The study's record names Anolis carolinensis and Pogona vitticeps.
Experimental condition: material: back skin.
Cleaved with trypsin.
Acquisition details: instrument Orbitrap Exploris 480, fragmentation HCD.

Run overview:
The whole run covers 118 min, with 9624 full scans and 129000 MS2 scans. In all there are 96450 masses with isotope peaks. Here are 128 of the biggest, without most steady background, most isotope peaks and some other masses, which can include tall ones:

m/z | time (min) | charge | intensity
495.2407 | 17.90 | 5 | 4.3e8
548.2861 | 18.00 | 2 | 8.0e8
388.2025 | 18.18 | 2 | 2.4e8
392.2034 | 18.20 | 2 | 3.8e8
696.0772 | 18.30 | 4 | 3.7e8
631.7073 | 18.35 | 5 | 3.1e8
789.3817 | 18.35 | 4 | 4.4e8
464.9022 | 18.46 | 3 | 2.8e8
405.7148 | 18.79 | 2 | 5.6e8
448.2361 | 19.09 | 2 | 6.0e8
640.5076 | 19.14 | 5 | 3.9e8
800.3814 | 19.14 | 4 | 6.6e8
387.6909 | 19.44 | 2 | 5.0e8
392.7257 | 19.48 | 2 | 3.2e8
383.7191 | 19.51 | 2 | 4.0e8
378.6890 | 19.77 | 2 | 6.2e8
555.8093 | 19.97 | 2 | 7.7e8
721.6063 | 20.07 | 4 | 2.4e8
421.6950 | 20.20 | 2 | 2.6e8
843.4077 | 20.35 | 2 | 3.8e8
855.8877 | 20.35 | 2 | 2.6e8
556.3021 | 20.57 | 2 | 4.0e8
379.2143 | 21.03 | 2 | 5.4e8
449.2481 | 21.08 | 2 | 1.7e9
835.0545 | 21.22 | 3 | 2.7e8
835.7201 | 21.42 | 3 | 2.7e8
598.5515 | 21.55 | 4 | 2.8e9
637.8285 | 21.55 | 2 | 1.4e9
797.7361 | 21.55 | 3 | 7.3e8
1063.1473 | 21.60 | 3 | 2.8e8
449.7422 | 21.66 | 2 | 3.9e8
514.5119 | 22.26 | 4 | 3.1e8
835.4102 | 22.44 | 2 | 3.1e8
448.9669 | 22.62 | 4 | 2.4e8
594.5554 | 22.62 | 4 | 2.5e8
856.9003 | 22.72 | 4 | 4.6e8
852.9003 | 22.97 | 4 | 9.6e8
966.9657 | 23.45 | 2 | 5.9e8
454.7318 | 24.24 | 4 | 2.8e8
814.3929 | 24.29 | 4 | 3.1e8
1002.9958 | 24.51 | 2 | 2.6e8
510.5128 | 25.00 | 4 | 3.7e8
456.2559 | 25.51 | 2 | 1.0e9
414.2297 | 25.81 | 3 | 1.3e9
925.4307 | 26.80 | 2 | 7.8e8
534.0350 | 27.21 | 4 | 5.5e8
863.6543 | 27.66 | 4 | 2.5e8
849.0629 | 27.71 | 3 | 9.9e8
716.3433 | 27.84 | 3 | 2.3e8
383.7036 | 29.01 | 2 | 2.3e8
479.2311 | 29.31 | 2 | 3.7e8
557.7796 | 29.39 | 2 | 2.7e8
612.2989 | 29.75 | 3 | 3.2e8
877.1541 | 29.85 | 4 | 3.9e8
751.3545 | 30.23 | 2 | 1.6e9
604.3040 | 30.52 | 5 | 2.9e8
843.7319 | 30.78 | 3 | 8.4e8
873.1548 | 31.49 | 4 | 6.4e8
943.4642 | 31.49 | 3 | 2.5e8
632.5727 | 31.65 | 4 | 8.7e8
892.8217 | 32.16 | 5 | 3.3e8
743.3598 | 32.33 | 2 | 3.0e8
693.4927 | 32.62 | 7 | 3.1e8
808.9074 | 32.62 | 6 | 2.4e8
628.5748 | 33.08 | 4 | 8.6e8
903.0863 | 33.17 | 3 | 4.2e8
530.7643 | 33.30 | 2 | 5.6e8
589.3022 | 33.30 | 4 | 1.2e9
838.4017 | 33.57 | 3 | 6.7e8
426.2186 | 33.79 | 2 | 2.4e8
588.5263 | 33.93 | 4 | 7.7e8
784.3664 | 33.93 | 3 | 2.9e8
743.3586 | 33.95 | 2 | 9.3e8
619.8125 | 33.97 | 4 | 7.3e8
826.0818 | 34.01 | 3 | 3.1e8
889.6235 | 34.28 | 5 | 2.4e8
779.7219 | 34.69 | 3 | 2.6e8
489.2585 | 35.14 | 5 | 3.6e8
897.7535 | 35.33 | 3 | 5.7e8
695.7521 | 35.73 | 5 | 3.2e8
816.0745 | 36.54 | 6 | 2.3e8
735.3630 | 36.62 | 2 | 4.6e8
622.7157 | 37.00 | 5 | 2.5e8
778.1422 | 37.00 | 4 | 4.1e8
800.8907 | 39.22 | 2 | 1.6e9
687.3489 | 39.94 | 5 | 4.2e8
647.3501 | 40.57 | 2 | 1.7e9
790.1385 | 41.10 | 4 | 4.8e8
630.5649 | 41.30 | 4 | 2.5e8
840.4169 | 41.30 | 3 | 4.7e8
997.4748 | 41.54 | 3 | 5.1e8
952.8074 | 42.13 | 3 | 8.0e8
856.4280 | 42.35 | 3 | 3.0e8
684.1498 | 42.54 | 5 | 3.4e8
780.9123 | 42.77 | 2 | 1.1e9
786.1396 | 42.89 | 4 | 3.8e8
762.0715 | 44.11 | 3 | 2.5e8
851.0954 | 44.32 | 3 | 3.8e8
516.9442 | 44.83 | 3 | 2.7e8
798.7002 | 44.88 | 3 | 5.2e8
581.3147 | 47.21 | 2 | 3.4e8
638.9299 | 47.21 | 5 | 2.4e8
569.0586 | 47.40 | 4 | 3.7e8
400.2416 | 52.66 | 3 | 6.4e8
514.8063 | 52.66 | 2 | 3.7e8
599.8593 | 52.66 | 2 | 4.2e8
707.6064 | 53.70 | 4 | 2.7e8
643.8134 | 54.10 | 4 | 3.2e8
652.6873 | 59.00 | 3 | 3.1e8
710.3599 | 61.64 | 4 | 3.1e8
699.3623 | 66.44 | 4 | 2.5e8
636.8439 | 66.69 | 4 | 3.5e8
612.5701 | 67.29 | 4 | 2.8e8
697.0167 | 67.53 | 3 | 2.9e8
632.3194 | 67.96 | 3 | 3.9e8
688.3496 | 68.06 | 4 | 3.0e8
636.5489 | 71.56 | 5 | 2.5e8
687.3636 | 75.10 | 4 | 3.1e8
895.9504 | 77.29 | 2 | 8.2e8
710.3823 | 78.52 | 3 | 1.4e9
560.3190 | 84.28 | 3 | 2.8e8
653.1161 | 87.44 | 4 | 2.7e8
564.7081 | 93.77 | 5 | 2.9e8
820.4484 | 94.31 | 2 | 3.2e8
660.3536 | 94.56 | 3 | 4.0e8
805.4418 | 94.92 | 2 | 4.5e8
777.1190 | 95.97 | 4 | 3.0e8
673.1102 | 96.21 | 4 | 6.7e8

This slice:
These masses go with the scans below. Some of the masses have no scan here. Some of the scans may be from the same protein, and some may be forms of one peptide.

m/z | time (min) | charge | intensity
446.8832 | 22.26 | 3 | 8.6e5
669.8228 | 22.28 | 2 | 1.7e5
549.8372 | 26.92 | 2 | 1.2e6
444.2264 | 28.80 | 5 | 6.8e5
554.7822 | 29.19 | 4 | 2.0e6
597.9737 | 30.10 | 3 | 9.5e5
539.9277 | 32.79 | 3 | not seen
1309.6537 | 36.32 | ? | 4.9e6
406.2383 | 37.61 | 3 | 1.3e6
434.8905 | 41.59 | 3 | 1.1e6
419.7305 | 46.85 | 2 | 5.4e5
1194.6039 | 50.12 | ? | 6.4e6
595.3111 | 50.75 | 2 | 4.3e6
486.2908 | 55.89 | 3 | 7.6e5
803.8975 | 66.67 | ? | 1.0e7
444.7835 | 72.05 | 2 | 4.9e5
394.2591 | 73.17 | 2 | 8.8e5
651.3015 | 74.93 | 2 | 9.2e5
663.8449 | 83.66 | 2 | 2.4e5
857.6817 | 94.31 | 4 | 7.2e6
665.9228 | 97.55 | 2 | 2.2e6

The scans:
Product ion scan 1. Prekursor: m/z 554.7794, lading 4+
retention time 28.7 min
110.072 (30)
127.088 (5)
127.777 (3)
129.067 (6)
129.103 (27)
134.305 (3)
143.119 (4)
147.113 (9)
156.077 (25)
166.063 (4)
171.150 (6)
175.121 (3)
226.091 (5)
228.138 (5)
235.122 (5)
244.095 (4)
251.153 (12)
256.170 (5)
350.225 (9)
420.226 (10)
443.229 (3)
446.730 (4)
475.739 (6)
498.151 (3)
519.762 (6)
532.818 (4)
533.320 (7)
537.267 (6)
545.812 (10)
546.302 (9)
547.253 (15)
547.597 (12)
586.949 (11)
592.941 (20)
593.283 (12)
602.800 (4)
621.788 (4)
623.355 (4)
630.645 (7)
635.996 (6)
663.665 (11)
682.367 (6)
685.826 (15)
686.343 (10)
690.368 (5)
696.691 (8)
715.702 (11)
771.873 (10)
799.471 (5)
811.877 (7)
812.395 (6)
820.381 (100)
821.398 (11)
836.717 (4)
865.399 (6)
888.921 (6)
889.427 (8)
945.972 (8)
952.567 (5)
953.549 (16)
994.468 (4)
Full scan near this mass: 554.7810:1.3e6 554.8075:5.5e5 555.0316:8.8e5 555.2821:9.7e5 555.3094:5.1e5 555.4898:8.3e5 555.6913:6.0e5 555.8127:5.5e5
Annotation:
| m/z | ion |
|---|---|
| 110.072 | H immonium |
| 129.067 | b2 |
| 175.121 | y1 |
| 228.138 | b3 |
| 235.122 | internal-HP |
| 244.095 | internal-QD |
| 251.153 | internal-LH |
| 256.170 | internal-GVV |
| 350.225 | internal-VLH |
| 420.226 | y4 |
| 475.739 | y8^2 |
| 547.253 | y14^3 |
| 592.941 | y15^3 |
| 621.788 | y10^2 |
| 630.645 | y16^3 |
| 663.665 | y17^3 |
| 685.826 | y11^2 |
| 696.691 | y18^3 |
| 715.702 | y19^3 |
| 771.873 | y13^2 |
| 811.877 | y14-17^2 |
| 820.381 | y14^2 |
| 888.921 | y15^2 |
| 889.427 | y15^2 iso1 |
Best candidate: AGVVLHPGDKYEMRQDGTSR
Match probability: 99%
Protein: Obscurin isoform X5 (OBSCN, A0ABM5GMQ0)

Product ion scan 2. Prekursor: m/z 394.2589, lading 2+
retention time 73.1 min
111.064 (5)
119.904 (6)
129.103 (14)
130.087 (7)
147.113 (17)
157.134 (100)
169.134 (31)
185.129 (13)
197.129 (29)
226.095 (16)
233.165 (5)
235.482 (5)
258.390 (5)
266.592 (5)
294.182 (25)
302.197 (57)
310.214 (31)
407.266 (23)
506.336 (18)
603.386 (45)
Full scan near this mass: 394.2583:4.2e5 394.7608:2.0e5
Annotation:
| m/z | ion |
|---|---|
| 129.103 | y1-18 |
| 130.087 | y1-17 |
| 147.113 | y1 |
| 157.134 | a2 |
| 169.134 | internal-PV-28 |
| 185.129 | b2 |
| 197.129 | internal-PV |
| 294.182 | y2 |
| 302.197 | y5^2 |
| 310.214 | internal-LPV |
| 407.266 | y3 |
| 506.336 | y4 |
| 603.386 | y5 |
Best candidate: ALPVLFK
Match probability: 95%
Protein: Obscurin isoform X5 (OBSCN, A0ABM5GMQ0)

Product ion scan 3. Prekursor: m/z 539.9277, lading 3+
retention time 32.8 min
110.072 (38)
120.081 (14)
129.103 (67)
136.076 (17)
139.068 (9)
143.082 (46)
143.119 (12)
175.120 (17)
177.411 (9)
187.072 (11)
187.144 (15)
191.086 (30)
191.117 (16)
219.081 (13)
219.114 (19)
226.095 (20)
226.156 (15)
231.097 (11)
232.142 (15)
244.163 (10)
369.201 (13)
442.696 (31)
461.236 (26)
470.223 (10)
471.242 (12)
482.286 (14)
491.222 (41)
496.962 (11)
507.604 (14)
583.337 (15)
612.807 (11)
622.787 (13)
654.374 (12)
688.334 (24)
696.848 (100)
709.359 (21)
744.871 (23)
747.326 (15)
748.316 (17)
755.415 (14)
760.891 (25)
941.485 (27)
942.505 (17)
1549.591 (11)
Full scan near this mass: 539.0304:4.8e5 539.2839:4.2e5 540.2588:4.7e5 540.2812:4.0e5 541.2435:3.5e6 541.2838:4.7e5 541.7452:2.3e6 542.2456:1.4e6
Annotation:
| m/z | ion |
|---|---|
| 110.072 | H immonium |
| 175.120 | y1 |
| 191.086 | a2 |
| 219.081 | b2 |
| 232.142 | y2 |
| 369.201 | y3 |
| 471.242 | y9^2 |
| 482.286 | y4 |
| 583.337 | y5 |
| 654.374 | y6 |
| 755.415 | y7 |
| 941.485 | y9 |
Best candidate: SMEVTEGETATLHGR
Match probability: 99%
Protein: Obscurin isoform X5 (OBSCN, A0ABM5GMQ0)

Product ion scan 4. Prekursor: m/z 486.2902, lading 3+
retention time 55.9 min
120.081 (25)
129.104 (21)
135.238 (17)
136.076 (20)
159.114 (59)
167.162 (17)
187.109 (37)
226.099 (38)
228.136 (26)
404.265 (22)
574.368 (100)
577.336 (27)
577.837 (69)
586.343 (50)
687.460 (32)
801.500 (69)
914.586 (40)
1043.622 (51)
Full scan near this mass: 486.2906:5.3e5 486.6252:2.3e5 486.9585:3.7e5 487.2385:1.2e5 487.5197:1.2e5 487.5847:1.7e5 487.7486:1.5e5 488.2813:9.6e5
Annotation:
| m/z | ion |
|---|---|
| 159.114 | a2 |
| 187.109 | b2 |
| 228.136 | internal-VQ |
| 404.265 | y3 |
| 574.368 | y5 |
| 577.336 | y10-18^2 |
| 577.837 | y10-17^2 |
| 586.343 | y10^2 |
| 687.460 | y6 |
| 801.500 | y7 |
| 914.586 | y8 |
| 1043.622 | y9 |
Best candidate: VSVQELNIGITKR
Match probability: 99%
Protein: Obscurin isoform X5 (OBSCN, A0ABM5GMQ0)

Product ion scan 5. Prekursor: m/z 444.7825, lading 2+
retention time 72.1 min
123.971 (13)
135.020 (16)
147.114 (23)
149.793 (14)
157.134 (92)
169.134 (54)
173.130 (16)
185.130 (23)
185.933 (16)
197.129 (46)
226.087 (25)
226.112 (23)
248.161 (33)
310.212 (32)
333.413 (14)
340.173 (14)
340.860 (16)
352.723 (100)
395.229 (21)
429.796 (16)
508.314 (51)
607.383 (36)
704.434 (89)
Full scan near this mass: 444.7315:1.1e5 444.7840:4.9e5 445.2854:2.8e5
Annotation:
| m/z | ion |
|---|---|
| 147.114 | y1 |
| 157.134 | a2 |
| 169.134 | internal-PV-28 |
| 185.130 | b2 |
| 197.129 | internal-PV |
| 248.161 | y2 |
| 310.212 | internal-LPV |
| 352.723 | y6^2 |
| 395.229 | y3 |
| 508.314 | y4 |
| 607.383 | y5 |
| 704.434 | y6 |
Best candidate: ALPVLFTK
Match probability: 99%
Protein: Obscurin isoform X5 (OBSCN, A0ABM5GMQ0)

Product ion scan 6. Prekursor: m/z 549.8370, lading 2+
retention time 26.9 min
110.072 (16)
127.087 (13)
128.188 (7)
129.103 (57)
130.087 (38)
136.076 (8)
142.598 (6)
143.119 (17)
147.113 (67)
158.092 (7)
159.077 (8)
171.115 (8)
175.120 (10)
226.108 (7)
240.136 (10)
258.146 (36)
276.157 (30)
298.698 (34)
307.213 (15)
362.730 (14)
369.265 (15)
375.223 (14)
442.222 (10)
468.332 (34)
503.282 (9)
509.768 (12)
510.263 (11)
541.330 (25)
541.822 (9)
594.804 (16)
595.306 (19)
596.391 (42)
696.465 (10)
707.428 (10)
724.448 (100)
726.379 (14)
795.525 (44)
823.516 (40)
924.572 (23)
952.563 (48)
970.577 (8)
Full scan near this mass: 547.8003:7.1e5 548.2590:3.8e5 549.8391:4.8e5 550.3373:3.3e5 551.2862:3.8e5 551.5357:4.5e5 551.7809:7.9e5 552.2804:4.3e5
Annotation:
| m/z | ion |
|---|---|
| 129.103 | y1-18 |
| 130.087 | y1-17 |
| 147.113 | y1 |
| 258.146 | y2-18 |
| 276.157 | y2 |
| 298.698 | b5^2 |
| 362.730 | b6^2 |
| 369.265 | b3 |
| 375.223 | y3 |
| 468.332 | b4 |
| 503.282 | y4 |
| 541.330 | precursor-17^2 |
| 596.391 | b5 |
| 707.428 | b6-17 |
| 724.448 | b6 |
| 795.525 | a7 |
| 823.516 | b7 |
| 924.572 | a8 |
| 952.563 | b8 |
Best candidate: RLVVQQVEK
Match probability: 99%
Protein: Obscurin isoform X5 (OBSCN, A0ABM5GMQ0)

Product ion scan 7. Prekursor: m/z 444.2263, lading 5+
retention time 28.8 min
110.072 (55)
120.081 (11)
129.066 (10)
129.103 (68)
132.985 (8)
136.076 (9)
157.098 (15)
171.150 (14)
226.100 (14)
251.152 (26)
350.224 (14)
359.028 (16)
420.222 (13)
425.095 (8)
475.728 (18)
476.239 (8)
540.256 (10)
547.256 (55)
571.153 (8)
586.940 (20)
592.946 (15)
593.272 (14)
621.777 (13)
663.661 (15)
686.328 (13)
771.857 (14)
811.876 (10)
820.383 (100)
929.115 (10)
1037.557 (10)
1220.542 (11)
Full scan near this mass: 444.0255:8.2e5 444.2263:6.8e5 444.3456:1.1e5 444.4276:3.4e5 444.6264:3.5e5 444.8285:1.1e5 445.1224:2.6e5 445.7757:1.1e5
Annotation:
| m/z | ion |
|---|---|
| 110.072 | H immonium |
| 129.066 | b2 |
| 129.103 | internal-GV-28 |
| 136.076 | Y immonium |
| 157.098 | internal-GV |
| 251.152 | internal-LH |
| 420.222 | y4 |
| 475.728 | y8^2 |
| 540.256 | y9^2 |
| 547.256 | y14^3 |
| 592.946 | y15^3 |
| 621.777 | y10^2 |
| 663.661 | y17^3 |
| 771.857 | y13^2 |
| 811.876 | y14-17^2 |
| 820.383 | y14^2 |
Best candidate: AGVVLHPGDKYEMRQDGTSR with an M+1 precursor
Match probability: 90%
Protein: Obscurin isoform X5 (OBSCN, A0ABM5GMQ0)

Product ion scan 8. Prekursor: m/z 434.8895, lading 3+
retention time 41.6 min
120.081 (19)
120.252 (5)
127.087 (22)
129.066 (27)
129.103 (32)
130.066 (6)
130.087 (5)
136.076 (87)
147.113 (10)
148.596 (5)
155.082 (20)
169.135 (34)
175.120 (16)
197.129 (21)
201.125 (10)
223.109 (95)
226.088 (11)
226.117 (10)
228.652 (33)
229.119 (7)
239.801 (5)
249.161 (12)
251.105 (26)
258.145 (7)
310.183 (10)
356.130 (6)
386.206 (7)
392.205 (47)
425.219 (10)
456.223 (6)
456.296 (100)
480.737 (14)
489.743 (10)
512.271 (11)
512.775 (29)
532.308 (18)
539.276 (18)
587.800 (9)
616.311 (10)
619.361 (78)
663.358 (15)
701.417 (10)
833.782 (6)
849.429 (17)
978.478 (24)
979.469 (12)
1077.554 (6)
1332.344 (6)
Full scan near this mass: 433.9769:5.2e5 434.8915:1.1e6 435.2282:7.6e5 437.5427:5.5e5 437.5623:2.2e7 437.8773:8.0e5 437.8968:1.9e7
Annotation:
| m/z | ion |
|---|---|
| 129.066 | b2 |
| 129.103 | y1-18 |
| 130.087 | y1-17 |
| 147.113 | y1 |
| 226.117 | b3 |
| 258.145 | y2-17 |
| 386.206 | y3-18 |
| 392.205 | y9^3 |
| 425.219 | y6^2 |
| 480.737 | y7-18^2 |
| 489.743 | y7^2 |
| 532.308 | y4 |
| 539.276 | y8^2 |
| 587.800 | y9^2 |
| 616.311 | y10^2 |
| 663.358 | y5 |
| 849.429 | y6 |
| 978.478 | y7 |
| 1077.554 | y8 |
Best candidate: AGPVEWMKEQK
Match probability: 99%
Protein: Obscurin isoform X5 (OBSCN, A0ABM5GMQ0)

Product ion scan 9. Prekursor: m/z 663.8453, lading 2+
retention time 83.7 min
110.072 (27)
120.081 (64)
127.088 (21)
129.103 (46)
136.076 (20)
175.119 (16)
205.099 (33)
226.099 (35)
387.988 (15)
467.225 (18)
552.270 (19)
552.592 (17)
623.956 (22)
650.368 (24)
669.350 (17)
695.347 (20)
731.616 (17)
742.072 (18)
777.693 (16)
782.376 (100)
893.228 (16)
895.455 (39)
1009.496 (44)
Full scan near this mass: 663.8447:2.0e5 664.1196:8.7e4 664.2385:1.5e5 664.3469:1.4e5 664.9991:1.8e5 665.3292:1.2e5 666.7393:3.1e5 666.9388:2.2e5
Annotation:
| m/z | ion |
|---|---|
| 120.081 | F immonium |
| 136.076 | Y immonium |
| 175.119 | y1 |
| 205.099 | b2 |
| 467.225 | y3 |
| 695.347 | y5 |
| 782.376 | y6 |
| 895.455 | y7 |
| 1009.496 | y8 |
Best candidate: FGLNLSLDYER
Match probability: 99%
Protein: Obscurin isoform X5 (OBSCN, A0ABM5GMQ0)

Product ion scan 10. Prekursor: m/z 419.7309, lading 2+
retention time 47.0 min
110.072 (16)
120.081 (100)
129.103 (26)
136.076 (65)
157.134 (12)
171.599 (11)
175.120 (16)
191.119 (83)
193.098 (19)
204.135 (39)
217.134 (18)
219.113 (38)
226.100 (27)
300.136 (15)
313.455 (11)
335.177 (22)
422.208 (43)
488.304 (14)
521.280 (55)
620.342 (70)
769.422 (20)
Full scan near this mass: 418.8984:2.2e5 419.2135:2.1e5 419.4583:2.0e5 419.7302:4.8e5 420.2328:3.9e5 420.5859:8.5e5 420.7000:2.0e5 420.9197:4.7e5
Annotation:
| m/z | ion |
|---|---|
| 120.081 | F immonium |
| 129.103 | y1-18 |
| 191.119 | a2 |
| 204.135 | y2 |
| 219.113 | b2 |
| 335.177 | y3 |
| 422.208 | y4 |
| 521.280 | y5 |
| 620.342 | y6 |
Best candidate: AFVVSMGK
Match probability: 99%
Protein: Obscurin isoform X5 (OBSCN, A0ABM5GMQ0)

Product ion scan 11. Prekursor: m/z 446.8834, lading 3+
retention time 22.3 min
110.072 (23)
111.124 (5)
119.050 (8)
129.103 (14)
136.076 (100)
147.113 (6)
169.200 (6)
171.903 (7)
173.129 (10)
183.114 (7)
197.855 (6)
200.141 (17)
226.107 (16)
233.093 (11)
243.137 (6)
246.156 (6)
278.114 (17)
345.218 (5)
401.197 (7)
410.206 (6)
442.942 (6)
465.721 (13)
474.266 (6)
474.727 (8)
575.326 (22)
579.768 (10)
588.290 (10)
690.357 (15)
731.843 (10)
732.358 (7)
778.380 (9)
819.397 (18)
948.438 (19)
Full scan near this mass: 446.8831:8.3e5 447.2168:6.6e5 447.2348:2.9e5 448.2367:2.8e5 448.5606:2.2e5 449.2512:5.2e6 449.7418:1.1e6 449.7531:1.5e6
Annotation:
| m/z | ion |
|---|---|
| 129.103 | y1-18 |
| 136.076 | Y immonium |
| 147.113 | y1 |
| 278.114 | b2 |
| 401.197 | y7-18^2 |
| 410.206 | y7^2 |
| 465.721 | y8-18^2 |
| 474.727 | y8^2 |
| 575.326 | y5 |
| 579.768 | y10-17^2 |
| 588.290 | y10^2 |
| 690.357 | y6 |
| 819.397 | y7 |
| 948.438 | y8 |
Best candidate: YNIEEDGTNRK
Match probability: 99%
Protein: Obscurin isoform X5 (OBSCN, A0ABM5GMQ0)

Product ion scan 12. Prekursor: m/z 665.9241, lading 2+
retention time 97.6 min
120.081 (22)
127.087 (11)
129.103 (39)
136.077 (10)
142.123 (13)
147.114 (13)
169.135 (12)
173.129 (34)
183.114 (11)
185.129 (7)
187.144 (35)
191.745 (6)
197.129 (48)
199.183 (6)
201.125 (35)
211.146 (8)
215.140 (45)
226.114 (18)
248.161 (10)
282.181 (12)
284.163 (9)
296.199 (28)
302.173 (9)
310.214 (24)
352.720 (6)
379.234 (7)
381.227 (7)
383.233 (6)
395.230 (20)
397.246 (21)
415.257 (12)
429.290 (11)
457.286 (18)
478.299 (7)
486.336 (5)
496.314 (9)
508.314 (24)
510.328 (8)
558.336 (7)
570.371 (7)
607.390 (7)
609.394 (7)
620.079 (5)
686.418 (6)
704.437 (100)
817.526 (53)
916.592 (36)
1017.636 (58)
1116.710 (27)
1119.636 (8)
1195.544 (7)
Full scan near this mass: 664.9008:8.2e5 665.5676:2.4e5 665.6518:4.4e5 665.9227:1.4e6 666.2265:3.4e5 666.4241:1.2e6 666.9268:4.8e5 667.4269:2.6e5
Annotation:
| m/z | ion |
|---|---|
| 120.081 | F immonium |
| 129.103 | y1-18 |
| 147.114 | y1 |
| 173.129 | internal-TV-28 |
| 183.114 | internal-TV-18 |
| 187.144 | a2 |
| 197.129 | b2-18 |
| 201.125 | internal-TV |
| 211.146 | internal-LP |
| 215.140 | b2 |
| 248.161 | y2 |
| 284.163 | internal-TVT-18 |
| 296.199 | b3-18 |
| 302.173 | internal-TVT |
| 310.214 | internal-VLP |
| 352.720 | y6^2 |
| 395.230 | y3 |
| 397.246 | b4-18 |
| 415.257 | b4 |
| 457.286 | internal-PVLF |
| 496.314 | b5-18 |
| 508.314 | y4 |
| 607.390 | y5 |
| 609.394 | b6-18 |
| 704.437 | y6 |
| 817.526 | y7 |
| 916.592 | y8 |
| 1017.636 | y9 |
| 1116.710 | y10 |
Best candidate: LTVTVLPVLFTK
Match probability: 99%
Protein: Obscurin isoform X5 (OBSCN, A0ABM5GMQ0)

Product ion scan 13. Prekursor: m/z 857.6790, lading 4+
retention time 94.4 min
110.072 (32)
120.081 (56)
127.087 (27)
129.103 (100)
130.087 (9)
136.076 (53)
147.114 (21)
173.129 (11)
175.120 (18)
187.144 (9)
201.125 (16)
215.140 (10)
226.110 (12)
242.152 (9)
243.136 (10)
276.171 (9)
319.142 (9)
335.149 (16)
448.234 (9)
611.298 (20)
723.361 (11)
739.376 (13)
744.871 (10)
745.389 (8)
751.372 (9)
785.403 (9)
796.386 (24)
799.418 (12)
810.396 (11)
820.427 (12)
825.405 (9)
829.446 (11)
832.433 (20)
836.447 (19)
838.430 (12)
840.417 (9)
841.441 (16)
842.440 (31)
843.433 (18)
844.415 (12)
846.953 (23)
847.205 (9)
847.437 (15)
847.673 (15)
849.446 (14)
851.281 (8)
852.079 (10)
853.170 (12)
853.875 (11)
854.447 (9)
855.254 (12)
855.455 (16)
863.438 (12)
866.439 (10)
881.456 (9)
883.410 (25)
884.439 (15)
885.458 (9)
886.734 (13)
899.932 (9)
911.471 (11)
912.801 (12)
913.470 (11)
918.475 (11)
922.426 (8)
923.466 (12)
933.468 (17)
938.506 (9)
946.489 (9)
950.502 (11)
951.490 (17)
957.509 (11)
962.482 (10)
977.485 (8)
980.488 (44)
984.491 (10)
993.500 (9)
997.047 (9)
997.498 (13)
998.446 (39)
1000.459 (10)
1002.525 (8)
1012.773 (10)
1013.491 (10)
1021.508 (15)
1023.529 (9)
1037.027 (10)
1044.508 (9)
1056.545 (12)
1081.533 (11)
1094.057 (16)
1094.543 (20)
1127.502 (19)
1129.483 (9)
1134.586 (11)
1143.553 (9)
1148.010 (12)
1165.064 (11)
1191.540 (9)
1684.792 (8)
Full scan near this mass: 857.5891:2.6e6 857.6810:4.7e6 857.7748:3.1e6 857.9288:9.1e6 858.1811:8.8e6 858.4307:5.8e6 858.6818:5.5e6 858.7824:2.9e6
Annotation:
| m/z | ion |
|---|---|
| 120.081 | F immonium |
| 136.076 | Y immonium |
| 175.120 | y1 |
| 276.171 | b2 |
| 335.149 | y2 |
| 448.234 | y3 |
| 611.298 | y4 |
| 796.386 | y6 |
| 810.396 | b20^3 |
| 832.433 | b14-18^2 |
| 841.441 | b14^2 |
| 853.170 | precursor-17^4 |
| 883.410 | y7 |
| 980.488 | b16^2 |
| 998.446 | y8 |
| 1037.027 | b17^2 |
| 1094.057 | b18^2 |
Best candidate: FKMVEDGDLYRLTIYDLNLEDSGQYIC[Carbamidomethyl]R with an M+1 precursor
Match probability: 75%
Runners-up: FKMVEDGDLYRLTIYDLN[Deamidated]LEDSGQYIC[Carbamidomethyl]R (15%)
The 1 Da shift has two readings: isotope or deamidation.
Protein: Obscurin isoform X5 (OBSCN, A0ABM5GMQ0)

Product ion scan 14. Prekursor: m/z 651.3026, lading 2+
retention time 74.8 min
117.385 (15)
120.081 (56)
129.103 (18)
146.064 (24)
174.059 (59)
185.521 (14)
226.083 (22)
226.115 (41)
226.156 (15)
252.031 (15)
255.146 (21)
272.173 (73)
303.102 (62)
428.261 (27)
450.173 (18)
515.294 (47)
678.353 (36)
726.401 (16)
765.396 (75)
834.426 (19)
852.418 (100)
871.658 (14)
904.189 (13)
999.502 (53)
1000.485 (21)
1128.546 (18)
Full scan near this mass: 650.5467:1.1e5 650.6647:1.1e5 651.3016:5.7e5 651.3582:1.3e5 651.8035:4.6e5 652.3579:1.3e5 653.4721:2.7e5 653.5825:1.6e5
Annotation:
| m/z | ion |
|---|---|
| 120.081 | F immonium |
| 146.064 | a1 |
| 174.059 | b1 |
| 255.146 | y2-17 |
| 272.173 | y2 |
| 303.102 | b2 |
| 428.261 | y4 |
| 450.173 | b3 |
| 515.294 | y5 |
| 678.353 | y6 |
| 765.396 | y7 |
| 834.426 | y8-18 |
| 852.418 | y8 |
| 999.502 | y9 |
| 1128.546 | y10 |
Best candidate: [Acetyl]-MEFSSYSGVPR
Match probability: 90%
Protein: Obscurin isoform X5 (OBSCN, A0ABM5GMQ0)

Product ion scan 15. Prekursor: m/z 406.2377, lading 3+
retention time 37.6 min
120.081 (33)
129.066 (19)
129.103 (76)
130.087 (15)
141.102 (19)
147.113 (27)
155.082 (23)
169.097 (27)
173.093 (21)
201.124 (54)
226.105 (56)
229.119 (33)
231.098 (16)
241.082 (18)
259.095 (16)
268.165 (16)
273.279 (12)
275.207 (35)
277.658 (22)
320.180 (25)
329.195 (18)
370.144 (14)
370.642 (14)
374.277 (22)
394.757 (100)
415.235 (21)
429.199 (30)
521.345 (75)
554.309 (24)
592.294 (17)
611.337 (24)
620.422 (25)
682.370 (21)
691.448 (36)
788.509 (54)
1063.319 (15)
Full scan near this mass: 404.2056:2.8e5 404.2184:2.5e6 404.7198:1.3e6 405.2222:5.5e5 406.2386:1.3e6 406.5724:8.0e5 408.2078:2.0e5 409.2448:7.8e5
Annotation:
| m/z | ion |
|---|---|
| 120.081 | F immonium |
| 129.103 | y1-18 |
| 130.087 | y1-17 |
| 141.102 | internal-AP-28 |
| 147.113 | y1 |
| 169.097 | internal-AP |
| 201.124 | a2 |
| 229.119 | b2 |
| 231.098 | internal-EE-28 |
| 241.082 | internal-EE-18 |
| 259.095 | internal-EE |
| 268.165 | internal-PAV |
| 275.207 | y2 |
| 374.277 | y3 |
| 394.757 | y7^2 |
| 415.235 | internal-PAVF |
| 429.199 | b4 |
| 521.345 | y4 |
| 620.422 | y5 |
| 691.448 | y6 |
| 788.509 | y7 |
Best candidate: VEEAPAVFVKK
Match probability: 99%
Protein: Obscurin isoform X5 (OBSCN, A0ABM5GMQ0)

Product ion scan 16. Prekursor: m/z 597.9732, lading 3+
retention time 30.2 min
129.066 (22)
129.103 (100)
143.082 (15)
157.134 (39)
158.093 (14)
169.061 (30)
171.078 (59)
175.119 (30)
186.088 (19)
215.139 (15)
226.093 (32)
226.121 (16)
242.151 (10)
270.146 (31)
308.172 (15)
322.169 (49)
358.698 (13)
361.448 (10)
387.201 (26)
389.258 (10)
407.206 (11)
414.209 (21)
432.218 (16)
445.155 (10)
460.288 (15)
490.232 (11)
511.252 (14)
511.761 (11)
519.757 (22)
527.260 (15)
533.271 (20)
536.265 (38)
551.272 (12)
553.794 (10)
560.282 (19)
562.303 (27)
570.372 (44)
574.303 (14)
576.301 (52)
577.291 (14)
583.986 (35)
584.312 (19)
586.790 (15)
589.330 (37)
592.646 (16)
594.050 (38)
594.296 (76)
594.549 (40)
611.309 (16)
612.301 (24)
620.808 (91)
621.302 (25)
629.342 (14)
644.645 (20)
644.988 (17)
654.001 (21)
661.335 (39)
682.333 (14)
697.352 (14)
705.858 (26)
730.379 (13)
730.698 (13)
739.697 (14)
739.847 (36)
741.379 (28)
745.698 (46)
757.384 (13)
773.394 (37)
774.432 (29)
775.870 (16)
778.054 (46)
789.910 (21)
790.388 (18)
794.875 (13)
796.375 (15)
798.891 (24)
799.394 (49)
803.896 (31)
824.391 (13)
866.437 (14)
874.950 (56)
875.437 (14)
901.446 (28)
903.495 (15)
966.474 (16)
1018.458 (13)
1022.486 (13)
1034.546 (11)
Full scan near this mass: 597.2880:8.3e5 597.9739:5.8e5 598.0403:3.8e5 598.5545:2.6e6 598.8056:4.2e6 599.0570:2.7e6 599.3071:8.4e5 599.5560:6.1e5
Annotation:
| m/z | ion |
|---|---|
| 157.134 | a2 |
| 158.093 | y1-17 |
| 175.119 | y1 |
| 270.146 | b5-18^2 |
| 389.258 | y3 |
| 460.288 | y4 |
| 536.265 | y14^3 |
| 589.330 | y5 |
| 682.333 | y12^2 |
| 739.847 | y13^2 |
| 757.384 | b7 |
| 774.432 | y7 |
| 794.875 | y14-18^2 |
| 803.896 | y14^2 |
| 903.495 | y8 |
| 1034.546 | y9 |
Best candidate: ALKDEEAMEGKEATLR with an M+1 precursor
Match probability: 99%
Protein: Obscurin isoform X5 (OBSCN, A0ABM5GMQ0)

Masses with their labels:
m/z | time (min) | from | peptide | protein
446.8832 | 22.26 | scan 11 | YNIEEDGTNRK | OBSCN
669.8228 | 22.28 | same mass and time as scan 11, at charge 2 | YNIEEDGTNRK | OBSCN
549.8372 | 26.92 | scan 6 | RLVVQQVEK | OBSCN
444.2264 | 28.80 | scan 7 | AGVVLHPGDKYEMRQDGTSR with an M+1 precursor | OBSCN
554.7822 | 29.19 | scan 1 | AGVVLHPGDKYEMRQDGTSR | OBSCN
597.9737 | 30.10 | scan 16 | ALKDEEAMEGKEATLR with an M+1 precursor | OBSCN
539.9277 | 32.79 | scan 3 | SMEVTEGETATLHGR | OBSCN
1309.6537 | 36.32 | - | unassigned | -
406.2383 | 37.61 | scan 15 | VEEAPAVFVKK | OBSCN
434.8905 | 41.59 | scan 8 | AGPVEWMKEQK | OBSCN
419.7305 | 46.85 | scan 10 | AFVVSMGK | OBSCN
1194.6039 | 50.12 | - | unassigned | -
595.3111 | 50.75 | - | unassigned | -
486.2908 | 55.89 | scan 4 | VSVQELNIGITKR | OBSCN
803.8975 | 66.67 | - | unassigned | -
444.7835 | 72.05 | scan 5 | ALPVLFTK | OBSCN
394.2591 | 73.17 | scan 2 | ALPVLFK | OBSCN
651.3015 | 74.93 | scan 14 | [Acetyl]-MEFSSYSGVPR | OBSCN
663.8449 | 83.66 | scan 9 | FGLNLSLDYER | OBSCN
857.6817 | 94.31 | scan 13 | FKMVEDGDLYRLTIYDLNLEDSGQYIC[Carbamidomethyl]R with an M+1 precursor (uncertain) | OBSCN
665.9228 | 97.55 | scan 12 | LTVTVLPVLFTK | OBSCN

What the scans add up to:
- Scans 1, 2, 3, 4, 5, 6, 7, 8, 9, 10, 11, 12, 13, 14, 15 and 16: 15 peptides of Obscurin isoform X5 (OBSCN, A0ABM5GMQ0). These scans cover residues 1-11, 18-25, 56-83, 259-269, 424-434, 1087-1095, 2130-2140, 2931-2943, 3410-3420, 3569-3583, 3642-3669, 3735-3741, 4215-4234 and 4535-4542 of its 7452 residues.